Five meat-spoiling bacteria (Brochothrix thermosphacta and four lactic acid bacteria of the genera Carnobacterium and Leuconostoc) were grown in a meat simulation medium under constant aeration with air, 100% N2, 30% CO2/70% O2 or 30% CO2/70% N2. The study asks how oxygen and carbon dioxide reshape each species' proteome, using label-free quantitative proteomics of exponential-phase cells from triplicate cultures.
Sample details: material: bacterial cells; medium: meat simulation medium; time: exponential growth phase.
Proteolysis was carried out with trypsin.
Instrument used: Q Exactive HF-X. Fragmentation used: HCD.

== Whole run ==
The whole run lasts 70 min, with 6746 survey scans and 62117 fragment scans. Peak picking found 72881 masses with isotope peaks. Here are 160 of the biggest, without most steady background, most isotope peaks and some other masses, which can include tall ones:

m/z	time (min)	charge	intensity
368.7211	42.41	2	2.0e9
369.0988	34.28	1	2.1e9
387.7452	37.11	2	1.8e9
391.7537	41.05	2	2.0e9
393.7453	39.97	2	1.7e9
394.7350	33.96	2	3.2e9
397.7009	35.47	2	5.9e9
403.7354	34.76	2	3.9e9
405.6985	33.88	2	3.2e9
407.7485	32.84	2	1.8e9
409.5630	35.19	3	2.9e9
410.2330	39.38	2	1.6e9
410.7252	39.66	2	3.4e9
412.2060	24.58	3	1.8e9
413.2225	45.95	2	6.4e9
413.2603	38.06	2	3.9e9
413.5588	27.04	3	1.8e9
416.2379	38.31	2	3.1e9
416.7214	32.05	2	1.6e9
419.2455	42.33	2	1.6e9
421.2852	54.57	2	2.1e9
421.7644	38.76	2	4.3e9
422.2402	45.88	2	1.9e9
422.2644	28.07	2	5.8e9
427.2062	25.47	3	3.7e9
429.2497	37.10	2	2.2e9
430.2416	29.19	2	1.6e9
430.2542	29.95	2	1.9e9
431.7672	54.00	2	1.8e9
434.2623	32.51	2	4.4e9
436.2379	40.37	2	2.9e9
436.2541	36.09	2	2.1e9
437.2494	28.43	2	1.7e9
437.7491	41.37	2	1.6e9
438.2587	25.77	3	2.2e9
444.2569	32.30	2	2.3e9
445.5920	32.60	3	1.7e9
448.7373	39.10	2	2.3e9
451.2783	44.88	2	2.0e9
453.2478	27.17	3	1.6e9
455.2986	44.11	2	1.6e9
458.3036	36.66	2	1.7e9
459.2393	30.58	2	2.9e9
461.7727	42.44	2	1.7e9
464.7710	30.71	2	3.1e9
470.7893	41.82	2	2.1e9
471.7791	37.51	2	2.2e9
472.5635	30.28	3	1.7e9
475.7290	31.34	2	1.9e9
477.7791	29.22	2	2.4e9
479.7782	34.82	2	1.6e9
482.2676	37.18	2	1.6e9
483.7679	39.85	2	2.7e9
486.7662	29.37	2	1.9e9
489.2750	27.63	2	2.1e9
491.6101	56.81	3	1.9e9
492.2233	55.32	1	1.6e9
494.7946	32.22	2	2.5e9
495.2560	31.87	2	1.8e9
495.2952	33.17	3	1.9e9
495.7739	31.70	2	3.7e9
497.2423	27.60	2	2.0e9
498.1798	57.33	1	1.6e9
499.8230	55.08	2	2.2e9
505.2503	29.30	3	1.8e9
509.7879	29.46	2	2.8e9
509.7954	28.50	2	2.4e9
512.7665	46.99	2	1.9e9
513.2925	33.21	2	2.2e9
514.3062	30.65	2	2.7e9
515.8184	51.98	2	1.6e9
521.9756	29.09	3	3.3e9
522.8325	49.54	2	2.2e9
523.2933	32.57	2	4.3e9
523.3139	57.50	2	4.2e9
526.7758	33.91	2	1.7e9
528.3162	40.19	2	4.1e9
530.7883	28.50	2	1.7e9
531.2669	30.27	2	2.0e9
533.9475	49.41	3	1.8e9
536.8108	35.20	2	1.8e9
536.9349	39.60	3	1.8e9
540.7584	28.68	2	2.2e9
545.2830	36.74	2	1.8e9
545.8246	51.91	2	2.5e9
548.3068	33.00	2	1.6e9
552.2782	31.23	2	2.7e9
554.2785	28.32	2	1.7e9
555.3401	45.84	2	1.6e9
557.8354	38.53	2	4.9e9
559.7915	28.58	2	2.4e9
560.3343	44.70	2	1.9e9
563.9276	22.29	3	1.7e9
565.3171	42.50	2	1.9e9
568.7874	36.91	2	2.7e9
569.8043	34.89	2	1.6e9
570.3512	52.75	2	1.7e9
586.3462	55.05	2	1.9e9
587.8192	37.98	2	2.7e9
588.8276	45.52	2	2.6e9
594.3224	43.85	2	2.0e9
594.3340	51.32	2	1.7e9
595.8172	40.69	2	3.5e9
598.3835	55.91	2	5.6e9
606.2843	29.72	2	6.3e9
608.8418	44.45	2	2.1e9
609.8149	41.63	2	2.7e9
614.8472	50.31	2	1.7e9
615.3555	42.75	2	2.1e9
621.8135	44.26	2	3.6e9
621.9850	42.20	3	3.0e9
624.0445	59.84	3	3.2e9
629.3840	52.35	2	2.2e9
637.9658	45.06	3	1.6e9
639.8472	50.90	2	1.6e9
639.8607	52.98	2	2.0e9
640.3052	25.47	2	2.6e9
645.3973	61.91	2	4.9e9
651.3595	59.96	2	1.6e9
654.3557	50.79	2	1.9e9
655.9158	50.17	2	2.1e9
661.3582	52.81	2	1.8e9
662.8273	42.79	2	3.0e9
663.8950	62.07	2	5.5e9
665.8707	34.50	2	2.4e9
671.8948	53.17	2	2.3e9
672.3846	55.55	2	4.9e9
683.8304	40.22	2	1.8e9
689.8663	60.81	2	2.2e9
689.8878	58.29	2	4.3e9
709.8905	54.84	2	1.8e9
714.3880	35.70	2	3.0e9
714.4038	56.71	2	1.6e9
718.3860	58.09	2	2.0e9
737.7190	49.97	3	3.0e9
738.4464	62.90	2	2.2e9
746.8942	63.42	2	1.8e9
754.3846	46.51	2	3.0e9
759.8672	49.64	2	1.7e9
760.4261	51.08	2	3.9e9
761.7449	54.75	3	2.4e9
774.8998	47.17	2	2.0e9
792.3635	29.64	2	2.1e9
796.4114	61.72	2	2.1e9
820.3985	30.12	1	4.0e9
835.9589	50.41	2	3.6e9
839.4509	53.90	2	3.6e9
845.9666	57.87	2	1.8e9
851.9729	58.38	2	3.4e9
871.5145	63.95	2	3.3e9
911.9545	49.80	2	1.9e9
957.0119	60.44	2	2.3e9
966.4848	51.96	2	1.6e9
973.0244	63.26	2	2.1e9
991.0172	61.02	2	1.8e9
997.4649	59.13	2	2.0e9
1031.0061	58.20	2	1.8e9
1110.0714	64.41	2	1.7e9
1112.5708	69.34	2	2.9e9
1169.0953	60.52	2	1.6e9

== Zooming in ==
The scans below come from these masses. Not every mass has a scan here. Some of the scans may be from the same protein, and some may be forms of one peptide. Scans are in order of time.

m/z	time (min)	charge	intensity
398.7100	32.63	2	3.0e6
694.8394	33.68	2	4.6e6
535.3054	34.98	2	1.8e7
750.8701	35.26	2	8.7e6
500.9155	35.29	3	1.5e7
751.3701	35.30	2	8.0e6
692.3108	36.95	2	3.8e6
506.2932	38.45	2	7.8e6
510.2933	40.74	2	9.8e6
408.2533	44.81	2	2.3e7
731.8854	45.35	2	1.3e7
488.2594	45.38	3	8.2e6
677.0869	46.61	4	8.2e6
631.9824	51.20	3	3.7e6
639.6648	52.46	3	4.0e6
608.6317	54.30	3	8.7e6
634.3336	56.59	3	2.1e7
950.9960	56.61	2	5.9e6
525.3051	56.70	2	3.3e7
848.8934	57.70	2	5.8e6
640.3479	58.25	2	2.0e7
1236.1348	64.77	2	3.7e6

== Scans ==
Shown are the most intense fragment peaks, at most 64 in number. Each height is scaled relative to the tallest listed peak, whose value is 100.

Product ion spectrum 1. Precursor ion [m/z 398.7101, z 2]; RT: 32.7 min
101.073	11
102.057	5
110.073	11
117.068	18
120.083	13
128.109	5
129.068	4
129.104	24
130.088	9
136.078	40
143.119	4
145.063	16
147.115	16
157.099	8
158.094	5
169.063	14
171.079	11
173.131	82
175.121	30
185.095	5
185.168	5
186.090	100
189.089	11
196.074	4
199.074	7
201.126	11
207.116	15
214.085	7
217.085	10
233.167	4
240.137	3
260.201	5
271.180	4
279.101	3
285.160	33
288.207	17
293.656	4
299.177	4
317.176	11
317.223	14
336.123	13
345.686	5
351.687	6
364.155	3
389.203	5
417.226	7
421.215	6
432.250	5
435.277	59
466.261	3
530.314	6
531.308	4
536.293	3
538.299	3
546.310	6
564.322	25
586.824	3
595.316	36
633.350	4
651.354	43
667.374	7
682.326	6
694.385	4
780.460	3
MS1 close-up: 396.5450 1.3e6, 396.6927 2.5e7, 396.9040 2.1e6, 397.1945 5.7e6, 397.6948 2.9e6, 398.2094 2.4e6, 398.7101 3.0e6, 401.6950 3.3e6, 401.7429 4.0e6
Interpretation: GSSEFIR via the M+1 peak
Confidence in the match: very high
From: DNA repair protein RecN (recN, A0A7Z8G4F2)
Identified fragments: 102.057 = imm(E), 117.068 = a2, 120.083 = imm(F), 145.063 = b2, 158.094 = y1-NH3, 175.121 = y1, 214.085 = b3-H2O, 271.180 = y2-NH3, 288.207 = y2, 317.176 = y5-H2O^2, 364.155 = int(SEF), 389.203 = precursor-H2O^2, 435.277 = y3, 546.310 = y4-H2O, 564.322 = y4, 633.350 = y5-H2O, 651.354 = y5

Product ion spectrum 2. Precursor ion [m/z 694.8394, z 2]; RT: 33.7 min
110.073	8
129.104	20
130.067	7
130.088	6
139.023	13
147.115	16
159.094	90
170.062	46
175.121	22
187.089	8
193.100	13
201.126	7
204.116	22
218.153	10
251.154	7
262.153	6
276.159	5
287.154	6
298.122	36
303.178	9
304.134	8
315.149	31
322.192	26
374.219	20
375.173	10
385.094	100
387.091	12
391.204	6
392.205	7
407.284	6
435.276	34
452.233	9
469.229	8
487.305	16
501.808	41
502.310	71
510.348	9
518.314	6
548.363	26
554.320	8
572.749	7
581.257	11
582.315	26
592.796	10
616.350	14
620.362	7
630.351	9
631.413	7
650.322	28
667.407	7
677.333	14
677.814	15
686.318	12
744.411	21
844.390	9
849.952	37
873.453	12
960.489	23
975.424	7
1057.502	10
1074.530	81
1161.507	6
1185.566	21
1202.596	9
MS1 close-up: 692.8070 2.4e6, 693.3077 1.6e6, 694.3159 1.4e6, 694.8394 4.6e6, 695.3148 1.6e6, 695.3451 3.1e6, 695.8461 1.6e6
Interpretation: WQNSEQELAQR
Confidence in the match: very high
From: DNA repair protein RecN (recN, A0A7Z8G4F2)
Identified fragments: 159.094 = imm(W), 175.121 = y1, 287.154 = a2, 298.122 = b2-NH3, 303.178 = y2, 315.149 = b2, 374.219 = y3, 487.305 = y4, 592.796 = y10-H2O^2, 616.350 = y5, 744.411 = y6, 873.453 = y7, 960.489 = y8, 1057.502 = y9-NH3, 1074.530 = y9, 1185.566 = y10-NH3, 1202.596 = y10

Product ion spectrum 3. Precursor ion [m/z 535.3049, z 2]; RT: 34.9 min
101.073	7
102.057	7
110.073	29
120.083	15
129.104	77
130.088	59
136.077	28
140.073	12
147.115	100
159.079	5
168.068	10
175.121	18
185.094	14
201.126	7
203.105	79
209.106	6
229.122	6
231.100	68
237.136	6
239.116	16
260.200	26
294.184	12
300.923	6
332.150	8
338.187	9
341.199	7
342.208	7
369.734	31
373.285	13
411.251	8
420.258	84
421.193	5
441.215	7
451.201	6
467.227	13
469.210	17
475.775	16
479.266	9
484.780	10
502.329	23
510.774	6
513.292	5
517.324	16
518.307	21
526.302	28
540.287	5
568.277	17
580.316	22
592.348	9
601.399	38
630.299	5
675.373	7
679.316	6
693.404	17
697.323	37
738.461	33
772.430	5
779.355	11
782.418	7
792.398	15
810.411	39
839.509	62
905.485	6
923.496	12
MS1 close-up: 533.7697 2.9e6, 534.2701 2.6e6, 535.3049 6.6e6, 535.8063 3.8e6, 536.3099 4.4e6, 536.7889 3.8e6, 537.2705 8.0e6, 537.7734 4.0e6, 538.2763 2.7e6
Interpretation: TETHVELLK
Confidence in the match: very high
From: DNA repair protein RecN (recN, A0A7Z8G4F2)
Identified fragments: 102.057 = imm(E), 110.073 = imm(H), 129.104 = y1-H2O, 130.088 = y1-NH3, 147.115 = y1, 201.126 = int(VE-CO), 203.105 = a2, 229.122 = int(VE), 231.100 = b2, 237.136 = int(HV), 239.116 = int(TH), 260.200 = y2, 332.150 = b3, 338.187 = int(THV), 342.208 = int(VEL), 369.734 = y6^2, 373.285 = y3, 411.251 = y7-H2O^2, 420.258 = y7^2, 441.215 = a4, 451.201 = b4-H2O, 467.227 = int(ETHV), 469.210 = b4, 475.775 = y8-H2O^2, 479.266 = int(HVEL), 484.780 = y8^2, 502.329 = y4, 526.302 = precursor-H2O^2, 540.287 = a5, 568.277 = b5, 601.399 = y5, 679.316 = b6-H2O, 697.323 = b6, 738.461 = y6, 782.418 = a7, 792.398 = b7-H2O, 810.411 = b7, 839.509 = y7, 905.485 = b8-H2O, 923.496 = b8

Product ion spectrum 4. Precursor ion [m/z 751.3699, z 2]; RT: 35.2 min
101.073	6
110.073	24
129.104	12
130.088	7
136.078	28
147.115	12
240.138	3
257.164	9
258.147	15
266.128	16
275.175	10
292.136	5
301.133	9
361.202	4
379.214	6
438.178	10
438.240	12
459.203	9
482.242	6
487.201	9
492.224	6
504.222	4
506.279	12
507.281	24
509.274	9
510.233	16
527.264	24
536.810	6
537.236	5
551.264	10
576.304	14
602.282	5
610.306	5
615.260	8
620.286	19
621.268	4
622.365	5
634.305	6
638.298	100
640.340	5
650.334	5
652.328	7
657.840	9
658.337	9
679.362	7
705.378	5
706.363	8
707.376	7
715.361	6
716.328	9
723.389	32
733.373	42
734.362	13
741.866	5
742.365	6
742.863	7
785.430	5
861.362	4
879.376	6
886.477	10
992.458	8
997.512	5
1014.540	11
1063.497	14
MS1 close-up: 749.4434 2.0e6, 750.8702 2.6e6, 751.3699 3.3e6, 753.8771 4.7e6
Interpretation: ADYHQTYLAYQK via the M+1 peak
Confidence in the match: very high
From: DNA repair protein RecN (recN, A0A7Z8G4F2)
Identified fragments: 101.073 = imm(Q), 110.073 = imm(H), 129.104 = y1-H2O, 130.088 = y1-NH3, 136.078 = imm(Y), 147.115 = y1, 257.164 = y2-H2O, 258.147 = y2-NH3, 275.175 = y2, 438.240 = y3, 459.203 = a4, 487.201 = b4, 509.274 = y4, 576.304 = y9^2, 615.260 = b5, 622.365 = y5, 657.840 = y10^2, 658.337 = y10^2 M+1, 741.866 = precursor-H2O^2, 742.365 = precursor-H2O^2 M+1, 742.863 = precursor-H2O^2 M+2, 785.430 = y6, 861.362 = b7-H2O, 879.376 = b7, 886.477 = y7, 992.458 = b8, 997.512 = y8-NH3, 1014.540 = y8, 1063.497 = b9

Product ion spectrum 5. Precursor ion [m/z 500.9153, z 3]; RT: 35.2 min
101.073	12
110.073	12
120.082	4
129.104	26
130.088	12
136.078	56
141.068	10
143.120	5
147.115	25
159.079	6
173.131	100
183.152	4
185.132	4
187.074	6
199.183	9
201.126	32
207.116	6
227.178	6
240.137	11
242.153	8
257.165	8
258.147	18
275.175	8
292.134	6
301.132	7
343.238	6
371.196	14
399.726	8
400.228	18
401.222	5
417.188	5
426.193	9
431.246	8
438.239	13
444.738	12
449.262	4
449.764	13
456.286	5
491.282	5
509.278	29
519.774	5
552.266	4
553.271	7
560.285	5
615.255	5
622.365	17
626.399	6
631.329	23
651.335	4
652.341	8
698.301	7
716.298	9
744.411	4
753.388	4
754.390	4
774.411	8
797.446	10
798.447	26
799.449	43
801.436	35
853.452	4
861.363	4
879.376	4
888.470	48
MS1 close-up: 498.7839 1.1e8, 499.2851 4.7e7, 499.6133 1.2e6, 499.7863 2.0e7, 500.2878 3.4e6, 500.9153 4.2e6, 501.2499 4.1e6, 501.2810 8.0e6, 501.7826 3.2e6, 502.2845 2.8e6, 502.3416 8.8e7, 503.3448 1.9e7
Interpretation: ADYHQTYLAYQK
Confidence in the match: very high
From: DNA repair protein RecN (recN, A0A7Z8G4F2)
Identified fragments: 101.073 = imm(Q), 110.073 = imm(H), 129.104 = y1-H2O, 130.088 = y1-NH3, 136.078 = imm(Y), 147.115 = y1, 159.079 = a2, 187.074 = b2, 257.165 = y2-H2O, 258.147 = y2-NH3, 275.175 = y2, 438.239 = y3, 509.278 = y4, 615.255 = b5, 622.365 = y5, 698.301 = b6-H2O, 861.363 = b7-H2O, 879.376 = b7

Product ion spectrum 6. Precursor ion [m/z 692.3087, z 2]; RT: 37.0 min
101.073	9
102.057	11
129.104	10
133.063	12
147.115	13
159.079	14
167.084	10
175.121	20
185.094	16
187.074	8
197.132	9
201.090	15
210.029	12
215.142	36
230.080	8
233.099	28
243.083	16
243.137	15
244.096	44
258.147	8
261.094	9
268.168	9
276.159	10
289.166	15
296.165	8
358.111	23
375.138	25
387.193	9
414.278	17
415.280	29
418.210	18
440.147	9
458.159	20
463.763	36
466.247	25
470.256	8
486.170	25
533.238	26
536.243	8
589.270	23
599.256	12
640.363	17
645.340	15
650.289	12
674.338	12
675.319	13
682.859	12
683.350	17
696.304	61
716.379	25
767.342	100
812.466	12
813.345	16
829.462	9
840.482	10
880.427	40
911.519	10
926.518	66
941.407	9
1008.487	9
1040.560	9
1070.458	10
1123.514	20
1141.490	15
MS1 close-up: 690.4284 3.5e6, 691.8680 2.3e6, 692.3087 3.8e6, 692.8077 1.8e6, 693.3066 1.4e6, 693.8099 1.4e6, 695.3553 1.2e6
Interpretation: EMDQLAYDENR
Confidence in the match: very high
From: DNA repair protein RecN (recN, A0A7Z8G4F2)
Identified fragments: 101.073 = imm(Q), 102.057 = a1, 175.121 = y1, 233.099 = a2, 243.083 = b2-H2O, 261.094 = b2, 289.166 = y2, 358.111 = b3-H2O, 375.138 = int(MDQ), 418.210 = y3, 486.170 = b4-H2O, 533.238 = y4, 599.256 = b5-H2O, 696.304 = y5, 767.342 = y6, 880.427 = y7, 1008.487 = y8, 1123.514 = y9
Likely interfering peptide: ELAEQYNMEEK (2+, m/z 692.32): 147.115 = y1, 243.137 = b2, 276.159 = y2, 536.243 = y4, 650.289 = y5, 1070.458 = y8, 1141.490 = y9

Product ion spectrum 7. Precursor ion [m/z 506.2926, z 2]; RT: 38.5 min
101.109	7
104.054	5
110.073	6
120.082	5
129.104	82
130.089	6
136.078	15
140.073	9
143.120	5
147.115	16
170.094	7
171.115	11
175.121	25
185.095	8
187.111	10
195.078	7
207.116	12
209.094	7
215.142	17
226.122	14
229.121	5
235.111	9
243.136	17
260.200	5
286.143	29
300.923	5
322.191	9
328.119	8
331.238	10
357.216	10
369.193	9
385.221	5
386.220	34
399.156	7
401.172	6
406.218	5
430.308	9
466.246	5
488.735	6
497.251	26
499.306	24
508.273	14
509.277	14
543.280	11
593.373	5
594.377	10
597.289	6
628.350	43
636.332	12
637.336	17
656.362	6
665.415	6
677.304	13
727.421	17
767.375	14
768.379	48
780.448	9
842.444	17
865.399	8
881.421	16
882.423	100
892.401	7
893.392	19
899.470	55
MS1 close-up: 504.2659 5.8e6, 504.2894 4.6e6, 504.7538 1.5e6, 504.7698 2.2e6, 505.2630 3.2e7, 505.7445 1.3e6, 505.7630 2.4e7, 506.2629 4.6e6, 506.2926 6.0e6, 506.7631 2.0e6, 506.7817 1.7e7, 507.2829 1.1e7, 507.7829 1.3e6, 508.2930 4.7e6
Interpretation: LELIHQMK
Confidence in the match: high
From: DNA repair protein RecN (recN, A0A7Z8G4F2)
Identified fragments: 101.109 = imm(K), 104.054 = imm(M), 110.073 = imm(H), 129.104 = y1-H2O, 130.089 = y1-NH3, 147.115 = y1, 215.142 = a2, 243.136 = b2, 385.221 = y6^2, 406.218 = y3, 543.280 = y4, 656.362 = y5
Likely interfering peptide: IGDVEIPNR (2+, m/z 506.78): 171.115 = b2, 175.121 = y1, 286.143 = b3, 386.220 = y3, 499.306 = y4, 628.350 = y5, 727.421 = y6, 842.444 = y7, 899.470 = y8

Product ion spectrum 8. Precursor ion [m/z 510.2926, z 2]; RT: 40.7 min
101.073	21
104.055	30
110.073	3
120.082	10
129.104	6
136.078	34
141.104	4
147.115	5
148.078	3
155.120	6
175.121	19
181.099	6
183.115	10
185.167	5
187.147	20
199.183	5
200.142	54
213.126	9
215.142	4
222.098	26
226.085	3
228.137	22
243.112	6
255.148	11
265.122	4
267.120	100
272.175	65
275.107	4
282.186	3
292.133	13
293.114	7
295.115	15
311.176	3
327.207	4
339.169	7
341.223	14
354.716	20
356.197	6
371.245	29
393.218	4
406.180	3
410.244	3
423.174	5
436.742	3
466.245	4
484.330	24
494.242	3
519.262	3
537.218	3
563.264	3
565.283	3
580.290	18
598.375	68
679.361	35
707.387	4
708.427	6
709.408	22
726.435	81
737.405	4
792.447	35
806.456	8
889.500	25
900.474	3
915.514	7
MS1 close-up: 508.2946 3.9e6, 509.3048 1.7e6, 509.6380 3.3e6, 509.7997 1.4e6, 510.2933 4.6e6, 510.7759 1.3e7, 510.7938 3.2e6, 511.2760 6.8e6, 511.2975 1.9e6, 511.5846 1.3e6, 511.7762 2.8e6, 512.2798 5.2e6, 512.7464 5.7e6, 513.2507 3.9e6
Interpretation: NLLVNYQR
Confidence in the match: very high
From: DNA repair protein RecN (recN, A0A7Z8G4F2)
Identified fragments: 101.073 = imm(Q), 136.078 = imm(Y), 175.121 = y1, 200.142 = a2, 228.137 = b2, 327.207 = int(LVN), 341.223 = b3, 406.180 = int(NYQ), 466.245 = y3, 563.264 = y4-NH3, 580.290 = y4, 679.361 = y5, 792.447 = y6
Likely interfering peptide: MYQNLVPR (2+, m/z 510.78): 272.175 = y2, 295.115 = b2, 371.245 = y3, 423.174 = b3, 484.330 = y4, 537.218 = b4, 598.375 = y5, 726.435 = y6, 889.500 = y7

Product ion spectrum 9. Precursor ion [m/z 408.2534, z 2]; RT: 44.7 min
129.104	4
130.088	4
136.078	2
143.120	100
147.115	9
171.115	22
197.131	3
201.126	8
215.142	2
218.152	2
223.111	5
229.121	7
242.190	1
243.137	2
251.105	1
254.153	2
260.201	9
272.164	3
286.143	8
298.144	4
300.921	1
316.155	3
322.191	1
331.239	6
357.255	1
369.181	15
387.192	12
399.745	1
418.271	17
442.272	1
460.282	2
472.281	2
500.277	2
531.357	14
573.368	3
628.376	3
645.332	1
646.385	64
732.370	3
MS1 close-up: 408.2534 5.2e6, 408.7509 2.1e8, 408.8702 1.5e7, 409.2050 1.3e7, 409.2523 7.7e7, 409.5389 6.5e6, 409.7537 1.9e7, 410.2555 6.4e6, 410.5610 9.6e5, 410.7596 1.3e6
Interpretation: ELLELAK
Confidence in the match: moderate
Not ruled out: ELIELAK (very low)
The sequence fits with Ile and with Leu.
From: DNA repair protein RecN (recN, A0A7Z8G4F2)
Identified fragments for the leading candidate: 129.104 = y1-H2O, 130.088 = y1-NH3, 147.115 = y1, 201.126 = y2-NH3, 215.142 = a2, 218.152 = y2, 243.137 = b2, 331.239 = y3, 442.272 = y4-H2O, 460.282 = y4, 573.368 = y5

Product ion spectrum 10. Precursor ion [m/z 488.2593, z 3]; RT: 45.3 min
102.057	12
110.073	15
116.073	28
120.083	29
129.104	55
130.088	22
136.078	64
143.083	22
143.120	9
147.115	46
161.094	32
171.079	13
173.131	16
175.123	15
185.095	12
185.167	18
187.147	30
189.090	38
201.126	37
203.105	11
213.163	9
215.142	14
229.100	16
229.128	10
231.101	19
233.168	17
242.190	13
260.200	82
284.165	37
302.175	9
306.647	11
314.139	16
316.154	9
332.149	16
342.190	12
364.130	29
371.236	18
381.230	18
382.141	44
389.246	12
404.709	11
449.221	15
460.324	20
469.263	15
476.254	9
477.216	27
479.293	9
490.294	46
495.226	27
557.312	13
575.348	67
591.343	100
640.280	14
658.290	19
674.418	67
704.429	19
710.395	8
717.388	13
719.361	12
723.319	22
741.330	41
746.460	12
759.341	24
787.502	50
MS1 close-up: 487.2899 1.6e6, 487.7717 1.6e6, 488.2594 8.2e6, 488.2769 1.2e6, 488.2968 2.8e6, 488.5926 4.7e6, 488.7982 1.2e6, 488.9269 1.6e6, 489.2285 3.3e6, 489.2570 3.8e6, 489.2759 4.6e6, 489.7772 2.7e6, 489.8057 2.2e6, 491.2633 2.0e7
Interpretation: EDHIYTLTTELK
Confidence in the match: very high
From: DNA repair protein RecN (recN, A0A7Z8G4F2)
Identified fragments: 102.057 = a1, 110.073 = imm(H), 129.104 = y1-H2O, 130.088 = y1-NH3, 136.078 = imm(Y), 147.115 = y1, 185.095 = int(TT-H2O), 187.147 = int(TL-CO), 203.105 = int(TT), 215.142 = int(TL), 231.101 = int(TE), 242.190 = y2-H2O, 260.200 = y2, 314.139 = int(TTE-H2O), 332.149 = int(TTE), 364.130 = b3-H2O, 371.236 = y3-H2O, 382.141 = b3, 389.246 = y3, 477.216 = b4-H2O, 490.294 = y4, 495.226 = b4, 591.343 = y5, 640.280 = b5-H2O, 658.290 = b5, 704.429 = y6, 741.330 = b6-H2O, 759.341 = b6

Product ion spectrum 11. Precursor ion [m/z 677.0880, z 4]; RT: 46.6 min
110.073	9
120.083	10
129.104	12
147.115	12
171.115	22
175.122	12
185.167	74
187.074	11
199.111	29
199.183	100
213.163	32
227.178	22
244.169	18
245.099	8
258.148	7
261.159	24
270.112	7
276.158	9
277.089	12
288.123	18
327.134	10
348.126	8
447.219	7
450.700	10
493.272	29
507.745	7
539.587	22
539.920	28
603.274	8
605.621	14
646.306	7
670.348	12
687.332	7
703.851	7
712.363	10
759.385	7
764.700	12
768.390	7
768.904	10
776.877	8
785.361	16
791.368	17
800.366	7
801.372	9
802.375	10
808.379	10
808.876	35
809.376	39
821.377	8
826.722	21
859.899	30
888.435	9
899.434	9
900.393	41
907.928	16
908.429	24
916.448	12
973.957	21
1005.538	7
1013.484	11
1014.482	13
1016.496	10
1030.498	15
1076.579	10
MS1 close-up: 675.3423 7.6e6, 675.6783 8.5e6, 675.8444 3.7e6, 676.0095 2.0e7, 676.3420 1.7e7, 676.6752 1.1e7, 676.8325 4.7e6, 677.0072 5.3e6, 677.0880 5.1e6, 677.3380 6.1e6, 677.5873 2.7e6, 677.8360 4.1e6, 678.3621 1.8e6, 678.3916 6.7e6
Interpretation: LIGETMIDIHGQNEHQELMNPER via the M+1 peak
Confidence in the match: very high
From: DNA repair protein RecN (recN, A0A7Z8G4F2)
Identified fragments: 110.073 = imm(H), 175.122 = y1, 199.183 = a2, 227.178 = b2, 270.112 = int(GET-H2O), 288.123 = int(GET), 646.306 = y5, 687.332 = y17^3, 759.385 = y6, 764.700 = y19^3, 791.368 = y13^2, 826.722 = y21^3, 859.899 = y14^2, 888.435 = y7, 907.928 = y15-NH3^2, 908.429 = y15-NH3^2 M+1, 916.448 = y15^2, 973.957 = y16^2, 1016.496 = y8, 1030.498 = y17^2

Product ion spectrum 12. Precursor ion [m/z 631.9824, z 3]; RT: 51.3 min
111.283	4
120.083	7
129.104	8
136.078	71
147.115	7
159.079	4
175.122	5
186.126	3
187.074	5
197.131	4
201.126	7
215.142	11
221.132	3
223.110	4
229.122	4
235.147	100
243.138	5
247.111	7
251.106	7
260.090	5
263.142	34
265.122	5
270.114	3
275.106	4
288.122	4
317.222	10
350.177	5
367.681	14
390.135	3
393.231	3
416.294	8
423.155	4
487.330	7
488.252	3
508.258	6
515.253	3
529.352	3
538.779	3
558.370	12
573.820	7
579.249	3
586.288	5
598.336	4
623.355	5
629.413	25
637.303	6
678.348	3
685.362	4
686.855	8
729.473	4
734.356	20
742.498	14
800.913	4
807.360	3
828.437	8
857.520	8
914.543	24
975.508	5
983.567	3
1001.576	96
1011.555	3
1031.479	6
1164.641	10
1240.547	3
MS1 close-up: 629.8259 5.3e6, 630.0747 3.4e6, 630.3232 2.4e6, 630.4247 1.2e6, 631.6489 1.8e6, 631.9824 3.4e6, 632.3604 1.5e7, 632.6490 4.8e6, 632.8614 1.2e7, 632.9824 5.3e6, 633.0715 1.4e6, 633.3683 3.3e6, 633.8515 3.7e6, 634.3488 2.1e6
Interpretation: EYDIDFEDHTVLIQR via the M+1 peak
Confidence in the match: moderate
From: DNA repair protein RecN (recN, A0A7Z8G4F2), if the peptide is right
Identified fragments: 120.083 = imm(F), 136.078 = imm(Y), 175.122 = y1, 265.122 = a2, 275.106 = b2-H2O, 390.135 = b3-H2O, 529.352 = y4, 678.348 = y11-NH3^2, 686.855 = y11^2, 729.473 = y6, 800.913 = y13^2

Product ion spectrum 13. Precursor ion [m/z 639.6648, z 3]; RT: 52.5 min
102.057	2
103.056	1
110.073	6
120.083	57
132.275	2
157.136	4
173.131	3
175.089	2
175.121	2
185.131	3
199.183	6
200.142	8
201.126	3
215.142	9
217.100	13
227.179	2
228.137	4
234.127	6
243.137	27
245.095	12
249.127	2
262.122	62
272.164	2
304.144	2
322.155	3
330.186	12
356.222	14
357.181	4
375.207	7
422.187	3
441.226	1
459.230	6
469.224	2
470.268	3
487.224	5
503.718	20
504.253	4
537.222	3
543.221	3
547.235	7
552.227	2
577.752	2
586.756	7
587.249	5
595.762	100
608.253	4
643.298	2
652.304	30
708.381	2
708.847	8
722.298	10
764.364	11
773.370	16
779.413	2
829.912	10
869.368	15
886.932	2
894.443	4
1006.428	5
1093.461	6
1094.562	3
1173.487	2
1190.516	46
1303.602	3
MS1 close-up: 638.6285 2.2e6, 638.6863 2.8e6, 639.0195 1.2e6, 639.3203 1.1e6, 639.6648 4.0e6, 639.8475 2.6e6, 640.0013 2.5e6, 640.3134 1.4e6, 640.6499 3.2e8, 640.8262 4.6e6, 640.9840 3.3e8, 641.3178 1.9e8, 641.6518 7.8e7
Interpretation: HLGM[Oxidation]LDQFGNEALSQLK
Confidence in the match: low
From: DNA repair protein RecN (recN, A0A7Z8G4F2), if the peptide is right
Identified fragments: 110.073 = imm(H), 120.083 = imm(F), 894.443 = b8-CH4SO

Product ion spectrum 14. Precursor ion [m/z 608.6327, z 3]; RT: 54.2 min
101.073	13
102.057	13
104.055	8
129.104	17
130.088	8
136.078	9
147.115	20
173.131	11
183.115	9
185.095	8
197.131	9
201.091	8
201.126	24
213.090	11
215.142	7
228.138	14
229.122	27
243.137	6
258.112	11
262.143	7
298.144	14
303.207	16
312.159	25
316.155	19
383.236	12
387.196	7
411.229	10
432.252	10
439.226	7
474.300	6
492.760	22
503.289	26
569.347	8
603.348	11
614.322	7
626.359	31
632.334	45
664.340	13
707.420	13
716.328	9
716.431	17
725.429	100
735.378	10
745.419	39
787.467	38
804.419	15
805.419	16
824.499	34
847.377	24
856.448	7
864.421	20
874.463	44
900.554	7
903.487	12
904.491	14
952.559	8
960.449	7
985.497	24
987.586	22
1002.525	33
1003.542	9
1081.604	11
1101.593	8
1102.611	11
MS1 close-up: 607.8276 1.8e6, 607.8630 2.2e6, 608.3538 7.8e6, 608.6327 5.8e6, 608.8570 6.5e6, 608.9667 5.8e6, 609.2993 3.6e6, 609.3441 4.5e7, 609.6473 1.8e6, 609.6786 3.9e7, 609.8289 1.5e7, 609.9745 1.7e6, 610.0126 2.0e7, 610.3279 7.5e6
Interpretation: KYGDSLAEIMNYYEK
Confidence in the match: high
From: DNA repair protein RecN (recN, A0A7Z8G4F2)
Identified fragments: 102.057 = imm(E), 104.055 = imm(M), 129.104 = y1-H2O, 130.088 = y1-NH3, 136.078 = imm(Y), 147.115 = y1, 439.226 = y3, 664.340 = b6, 716.328 = y5, 735.378 = b7, 847.377 = y6, 864.421 = b8
Likely interfering peptide: KPIADTVVQEIEAEGVK (3+, m/z 609.34): 303.207 = y3, 432.252 = y4, 503.289 = y5, 626.359 = b6, 632.334 = y6, 725.429 = b7, 745.419 = y7, 824.499 = b8, 874.463 = y8, 952.559 = b9, 1002.525 = y9, 1081.604 = b10, 1101.593 = y10

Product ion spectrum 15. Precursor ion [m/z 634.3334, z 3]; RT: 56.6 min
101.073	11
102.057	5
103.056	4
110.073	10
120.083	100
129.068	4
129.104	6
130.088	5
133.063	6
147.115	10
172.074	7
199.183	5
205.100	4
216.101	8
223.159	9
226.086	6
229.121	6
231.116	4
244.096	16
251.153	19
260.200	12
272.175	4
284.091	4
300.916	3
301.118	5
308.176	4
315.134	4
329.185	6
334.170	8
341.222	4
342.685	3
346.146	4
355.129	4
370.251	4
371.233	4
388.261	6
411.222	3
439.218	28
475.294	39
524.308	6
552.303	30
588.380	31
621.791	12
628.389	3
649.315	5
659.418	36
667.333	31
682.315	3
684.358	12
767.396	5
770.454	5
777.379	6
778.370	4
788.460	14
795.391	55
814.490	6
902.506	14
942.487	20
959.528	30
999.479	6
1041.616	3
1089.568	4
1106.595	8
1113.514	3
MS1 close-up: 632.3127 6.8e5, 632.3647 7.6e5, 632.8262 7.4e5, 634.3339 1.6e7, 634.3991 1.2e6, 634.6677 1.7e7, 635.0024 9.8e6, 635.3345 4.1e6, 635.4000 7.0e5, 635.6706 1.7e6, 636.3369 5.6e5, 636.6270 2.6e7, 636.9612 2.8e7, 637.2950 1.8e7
Interpretation: HLGMLDQFGNEALSQLK
Confidence in the match: very high
From: DNA repair protein RecN (recN, A0A7Z8G4F2)
Identified fragments: 101.073 = imm(Q), 102.057 = imm(E), 110.073 = imm(H), 120.083 = imm(F), 129.104 = y1-H2O, 130.088 = y1-NH3, 147.115 = y1, 172.074 = int(GN), 205.100 = int(FG), 216.101 = int(SQ), 223.159 = a2, 229.121 = int(LD), 244.096 = int(DQ), 251.153 = b2, 260.200 = y2, 301.118 = int(GNE), 308.176 = b3, 315.134 = int(NEA), 329.185 = int(LSQ), 334.170 = b6^2, 370.251 = y3-H2O, 371.233 = y3-NH3, 388.261 = y3, 411.222 = a4, 439.218 = b4, 475.294 = y4, 524.308 = a5, 552.303 = b5, 588.380 = y5, 621.791 = b11^2, 649.315 = b6-H2O, 659.418 = y6, 667.333 = b6, 767.396 = a7, 770.454 = y7-H2O, 777.379 = b7-H2O, 778.370 = b7-NH3, 788.460 = y7, 795.391 = b7, 902.506 = y8, 959.528 = y9, 999.479 = b9, 1089.568 = y10-NH3, 1106.595 = y10

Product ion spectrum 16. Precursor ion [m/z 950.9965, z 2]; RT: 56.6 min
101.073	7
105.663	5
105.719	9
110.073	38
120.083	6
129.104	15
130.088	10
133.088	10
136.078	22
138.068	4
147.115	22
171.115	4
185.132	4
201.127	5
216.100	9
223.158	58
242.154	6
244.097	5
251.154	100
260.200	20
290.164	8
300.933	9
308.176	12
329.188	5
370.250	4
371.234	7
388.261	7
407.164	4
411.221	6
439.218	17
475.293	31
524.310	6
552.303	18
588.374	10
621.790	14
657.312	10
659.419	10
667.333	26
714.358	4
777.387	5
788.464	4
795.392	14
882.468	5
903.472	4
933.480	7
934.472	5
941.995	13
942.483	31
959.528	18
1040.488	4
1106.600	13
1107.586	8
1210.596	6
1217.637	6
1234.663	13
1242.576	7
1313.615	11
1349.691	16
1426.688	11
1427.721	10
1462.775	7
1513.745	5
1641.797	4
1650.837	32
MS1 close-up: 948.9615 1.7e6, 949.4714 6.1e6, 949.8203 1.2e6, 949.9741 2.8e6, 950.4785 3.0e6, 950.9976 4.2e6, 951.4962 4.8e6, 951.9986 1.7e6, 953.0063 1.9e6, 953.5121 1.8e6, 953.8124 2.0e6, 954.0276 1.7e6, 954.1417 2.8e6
Same neutral mass as scan 15, in a different charge state and at about the same time. Shared peaks include scan 15's y2, y3, y4, y5, y6, y7, y9 and y10.
Interpretation: HLGMLDQFGNEALSQLK
Confidence in the match: very high
From: DNA repair protein RecN (recN, A0A7Z8G4F2)
Identified fragments: 101.073 = imm(Q), 110.073 = imm(H), 120.083 = imm(F), 129.104 = y1-H2O, 130.088 = y1-NH3, 147.115 = y1, 171.115 = int(LG), 185.132 = int(AL), 201.127 = int(LS), 216.100 = int(SQ), 223.158 = a2, 242.154 = int(QL), 244.097 = int(DQ), 251.154 = b2, 260.200 = y2, 290.164 = b3-H2O, 308.176 = b3, 329.188 = int(LSQ), 370.250 = y3-H2O, 371.234 = y3-NH3, 388.261 = y3, 411.221 = a4, 439.218 = b4, 475.293 = y4, 524.310 = a5, 552.303 = b5, 588.374 = y5, 621.790 = b11^2, 657.312 = b12^2, 659.419 = y6, 667.333 = b6, 777.387 = b7-H2O, 788.464 = y7, 795.392 = b7, 882.468 = y16^2, 941.995 = precursor-H2O^2, 942.483 = precursor-NH3^2, 959.528 = y9, 1106.600 = y10, 1217.637 = y11-NH3, 1234.663 = y11, 1242.576 = b11, 1313.615 = b12, 1349.691 = y12, 1426.688 = b13, 1462.775 = y13, 1513.745 = b14, 1641.797 = b15, 1650.837 = y15

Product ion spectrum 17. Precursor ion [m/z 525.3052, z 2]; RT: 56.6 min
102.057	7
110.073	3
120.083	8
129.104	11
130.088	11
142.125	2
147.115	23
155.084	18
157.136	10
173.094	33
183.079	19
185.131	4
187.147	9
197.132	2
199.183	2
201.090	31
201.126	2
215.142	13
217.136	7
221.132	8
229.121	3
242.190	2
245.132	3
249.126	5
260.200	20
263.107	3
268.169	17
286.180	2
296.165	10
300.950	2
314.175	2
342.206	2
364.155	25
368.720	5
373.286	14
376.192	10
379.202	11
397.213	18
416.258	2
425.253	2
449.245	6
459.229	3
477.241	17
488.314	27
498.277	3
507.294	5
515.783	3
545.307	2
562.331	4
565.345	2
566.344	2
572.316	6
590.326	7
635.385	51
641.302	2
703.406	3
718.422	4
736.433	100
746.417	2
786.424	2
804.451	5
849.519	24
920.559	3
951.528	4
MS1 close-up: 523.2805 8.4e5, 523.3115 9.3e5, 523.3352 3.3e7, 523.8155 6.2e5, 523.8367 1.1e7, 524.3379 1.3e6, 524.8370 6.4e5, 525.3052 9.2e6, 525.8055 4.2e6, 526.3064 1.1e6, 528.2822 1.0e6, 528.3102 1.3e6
Interpretation: EAITFDLLK
Confidence in the match: very high
From: DNA repair protein RecN (recN, A0A7Z8G4F2)
Identified fragments: 102.057 = a1, 120.083 = imm(F), 129.104 = y1-H2O, 130.088 = y1-NH3, 147.115 = y1, 157.136 = int(AI-CO), 173.094 = a2, 183.079 = b2-H2O, 185.131 = int(AI), 187.147 = int(IT-CO), 197.132 = int(IT-H2O), 201.090 = b2, 201.126 = int(DL-CO), 215.142 = int(IT), 221.132 = int(TF-CO), 229.121 = int(DL), 242.190 = y2-H2O, 249.126 = int(TF), 260.200 = y2, 263.107 = int(FD), 286.180 = a3, 296.165 = b3-H2O, 314.175 = b3, 342.206 = int(DLL), 364.155 = int(TFD), 368.720 = y6^2, 373.286 = y3, 376.192 = int(FDL), 397.213 = b4-H2O, 416.258 = y7-H2O^2, 477.241 = int(ITFD), 488.314 = y4, 635.385 = y5, 718.422 = y6-H2O, 736.433 = y6, 849.519 = y7, 920.559 = y8

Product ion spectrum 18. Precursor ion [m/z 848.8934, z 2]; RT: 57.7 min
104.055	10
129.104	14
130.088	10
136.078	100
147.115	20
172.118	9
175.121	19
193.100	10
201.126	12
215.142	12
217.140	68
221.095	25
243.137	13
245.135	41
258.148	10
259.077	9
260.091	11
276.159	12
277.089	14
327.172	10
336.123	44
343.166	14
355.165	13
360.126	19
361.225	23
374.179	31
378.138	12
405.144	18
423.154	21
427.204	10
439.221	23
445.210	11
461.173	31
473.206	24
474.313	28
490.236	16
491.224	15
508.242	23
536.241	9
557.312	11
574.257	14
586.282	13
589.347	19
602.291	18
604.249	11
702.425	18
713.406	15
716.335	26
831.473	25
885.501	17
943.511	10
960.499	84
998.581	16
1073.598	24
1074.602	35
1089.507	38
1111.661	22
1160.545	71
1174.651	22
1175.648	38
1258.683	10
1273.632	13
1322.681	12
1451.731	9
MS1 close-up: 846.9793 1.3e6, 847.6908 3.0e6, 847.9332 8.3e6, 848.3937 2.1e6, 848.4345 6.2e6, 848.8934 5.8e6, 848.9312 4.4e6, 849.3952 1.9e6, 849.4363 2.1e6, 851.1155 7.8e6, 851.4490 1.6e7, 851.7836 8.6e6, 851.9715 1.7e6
Interpretation: YGDSLAEIMNYYEK via the M+1 peak
Confidence in the match: very high
From: DNA repair protein RecN (recN, A0A7Z8G4F2)
Identified fragments: 104.055 = imm(M), 129.104 = y1-H2O, 130.088 = y1-NH3, 136.078 = imm(Y), 147.115 = y1, 193.100 = a2, 221.095 = b2, 258.148 = y2-H2O, 260.091 = int(GDS), 276.159 = y2, 336.123 = b3, 374.179 = int(EIM), 405.144 = b4-H2O, 423.154 = b4, 439.221 = y3, 536.241 = b5, 602.291 = y4, 716.335 = y5, 1089.507 = y8, 1160.545 = y9, 1273.632 = y10

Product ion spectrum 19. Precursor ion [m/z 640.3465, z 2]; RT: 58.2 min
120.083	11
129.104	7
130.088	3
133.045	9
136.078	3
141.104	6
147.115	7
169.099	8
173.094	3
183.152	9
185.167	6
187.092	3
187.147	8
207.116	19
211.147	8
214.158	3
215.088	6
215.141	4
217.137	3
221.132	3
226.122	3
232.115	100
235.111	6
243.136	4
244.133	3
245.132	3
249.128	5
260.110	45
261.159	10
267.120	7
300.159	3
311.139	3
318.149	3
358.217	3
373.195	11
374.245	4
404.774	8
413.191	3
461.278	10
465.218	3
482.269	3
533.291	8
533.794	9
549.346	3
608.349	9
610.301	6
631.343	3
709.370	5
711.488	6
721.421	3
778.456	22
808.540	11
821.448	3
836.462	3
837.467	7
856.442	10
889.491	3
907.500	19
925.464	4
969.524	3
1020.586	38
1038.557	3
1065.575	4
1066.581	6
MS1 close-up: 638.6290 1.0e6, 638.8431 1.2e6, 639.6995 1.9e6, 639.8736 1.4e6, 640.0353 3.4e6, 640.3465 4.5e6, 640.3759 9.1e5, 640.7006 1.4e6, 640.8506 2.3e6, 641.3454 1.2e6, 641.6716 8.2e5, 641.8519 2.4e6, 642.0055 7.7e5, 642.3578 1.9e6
Interpretation: C[Carbamidomethyl]VLEGLFSLNK
Confidence in the match: very high
From: DNA repair protein RecN (recN, A0A7Z8G4F2)
Identified fragments: 120.083 = imm(F), 129.104 = y1-H2O, 130.088 = y1-NH3, 133.045 = a1, 147.115 = y1, 207.116 = int(FS-CO), 215.141 = int(LE-CO), 232.115 = a2, 235.111 = int(FS), 243.136 = int(LE), 244.133 = y2-NH3, 260.110 = b2, 261.159 = y2, 300.159 = int(LEG), 373.195 = b3, 374.245 = y3, 461.278 = y4, 608.349 = y5, 631.343 = precursor-H2O^2, 778.456 = y7, 889.491 = y8-H2O, 907.500 = y8, 1020.586 = y9

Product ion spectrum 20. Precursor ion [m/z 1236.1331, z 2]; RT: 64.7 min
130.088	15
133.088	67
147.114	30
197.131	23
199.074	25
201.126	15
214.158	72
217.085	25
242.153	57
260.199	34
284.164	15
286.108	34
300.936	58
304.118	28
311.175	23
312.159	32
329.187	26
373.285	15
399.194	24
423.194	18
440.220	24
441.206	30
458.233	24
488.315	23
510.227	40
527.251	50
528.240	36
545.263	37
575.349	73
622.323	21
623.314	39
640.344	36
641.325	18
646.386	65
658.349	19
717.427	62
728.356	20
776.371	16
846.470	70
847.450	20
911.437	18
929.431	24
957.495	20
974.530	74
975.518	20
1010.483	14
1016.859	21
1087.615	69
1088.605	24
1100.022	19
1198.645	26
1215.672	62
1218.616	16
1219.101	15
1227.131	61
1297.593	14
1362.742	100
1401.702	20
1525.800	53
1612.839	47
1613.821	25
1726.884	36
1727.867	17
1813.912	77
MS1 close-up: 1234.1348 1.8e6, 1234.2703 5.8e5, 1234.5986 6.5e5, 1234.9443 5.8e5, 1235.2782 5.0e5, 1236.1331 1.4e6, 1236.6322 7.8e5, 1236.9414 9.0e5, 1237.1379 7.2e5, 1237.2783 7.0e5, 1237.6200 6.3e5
Interpretation: QISESISNSYFQLQEAASDILK
Confidence in the match: very high
From: DNA repair protein RecN (recN, A0A7Z8G4F2)
Identified fragments: 130.088 = y1-NH3, 147.114 = y1, 199.074 = int(SE-H2O), 201.126 = int(IS), 214.158 = a2, 217.085 = int(SE), 242.153 = b2, 260.199 = y2, 286.108 = int(SES-H2O), 304.118 = int(SES), 311.175 = b3-H2O, 312.159 = b3-NH3, 329.187 = b3, 373.285 = y3, 440.220 = b4-H2O, 441.206 = b4-NH3, 458.233 = b4, 488.315 = y4, 527.251 = b5-H2O, 528.240 = b5-NH3, 545.263 = b5, 575.349 = y5, 640.344 = b6-H2O, 641.325 = b6-NH3, 646.386 = y6, 658.349 = b6, 717.427 = y7, 728.356 = b7-NH3, 846.470 = y8, 929.431 = b9-NH3, 957.495 = y9-NH3, 974.530 = y9, 1087.615 = y10, 1198.645 = y11-NH3, 1215.672 = y11, 1227.131 = precursor-H2O^2, 1362.742 = y12, 1525.800 = y13, 1612.839 = y14, 1726.884 = y15, 1813.912 = y16

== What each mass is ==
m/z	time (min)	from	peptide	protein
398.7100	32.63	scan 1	GSSEFIR via the M+1 peak	recN
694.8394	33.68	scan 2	WQNSEQELAQR	recN
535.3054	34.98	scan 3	TETHVELLK	recN
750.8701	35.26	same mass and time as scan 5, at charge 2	ADYHQTYLAYQK	recN
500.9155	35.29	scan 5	ADYHQTYLAYQK	recN
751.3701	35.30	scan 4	ADYHQTYLAYQK via the M+1 peak	recN
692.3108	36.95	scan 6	EMDQLAYDENR	recN
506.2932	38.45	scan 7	LELIHQMK	recN
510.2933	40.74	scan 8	NLLVNYQR	recN
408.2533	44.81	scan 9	ELLELAK (I or L uncertain)	recN
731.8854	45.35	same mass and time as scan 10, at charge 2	EDHIYTLTTELK	recN
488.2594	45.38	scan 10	EDHIYTLTTELK	recN
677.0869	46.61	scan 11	LIGETMIDIHGQNEHQELMNPER via the M+1 peak	recN
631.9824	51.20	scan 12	EYDIDFEDHTVLIQR via the M+1 peak (uncertain)	recN, if the peptide is right
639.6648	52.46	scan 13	HLGM[Oxidation]LDQFGNEALSQLK (uncertain)	recN, if the peptide is right
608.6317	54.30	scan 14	KYGDSLAEIMNYYEK	recN
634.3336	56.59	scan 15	HLGMLDQFGNEALSQLK	recN
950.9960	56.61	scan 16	HLGMLDQFGNEALSQLK	recN
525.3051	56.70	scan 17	EAITFDLLK	recN
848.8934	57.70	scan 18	YGDSLAEIMNYYEK via the M+1 peak	recN
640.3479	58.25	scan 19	C[Carbamidomethyl]VLEGLFSLNK	recN
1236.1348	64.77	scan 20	QISESISNSYFQLQEAASDILK	recN

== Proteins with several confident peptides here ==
- Scans 1, 2, 3, 4, 5, 6, 7, 8, 9, 10, 11, 14, 15, 16, 17, 18, 19 and 20: 16 peptides of DNA repair protein RecN (recN, A0A7Z8G4F2). These scans cover residues 50-56, 62-81, 120-171, 179-189, 218-225, 267-299, 307-314, 316-330, 342-353, 519-527 and 554-560 of its 565 residues. Scans 12 and 13 may belong here too.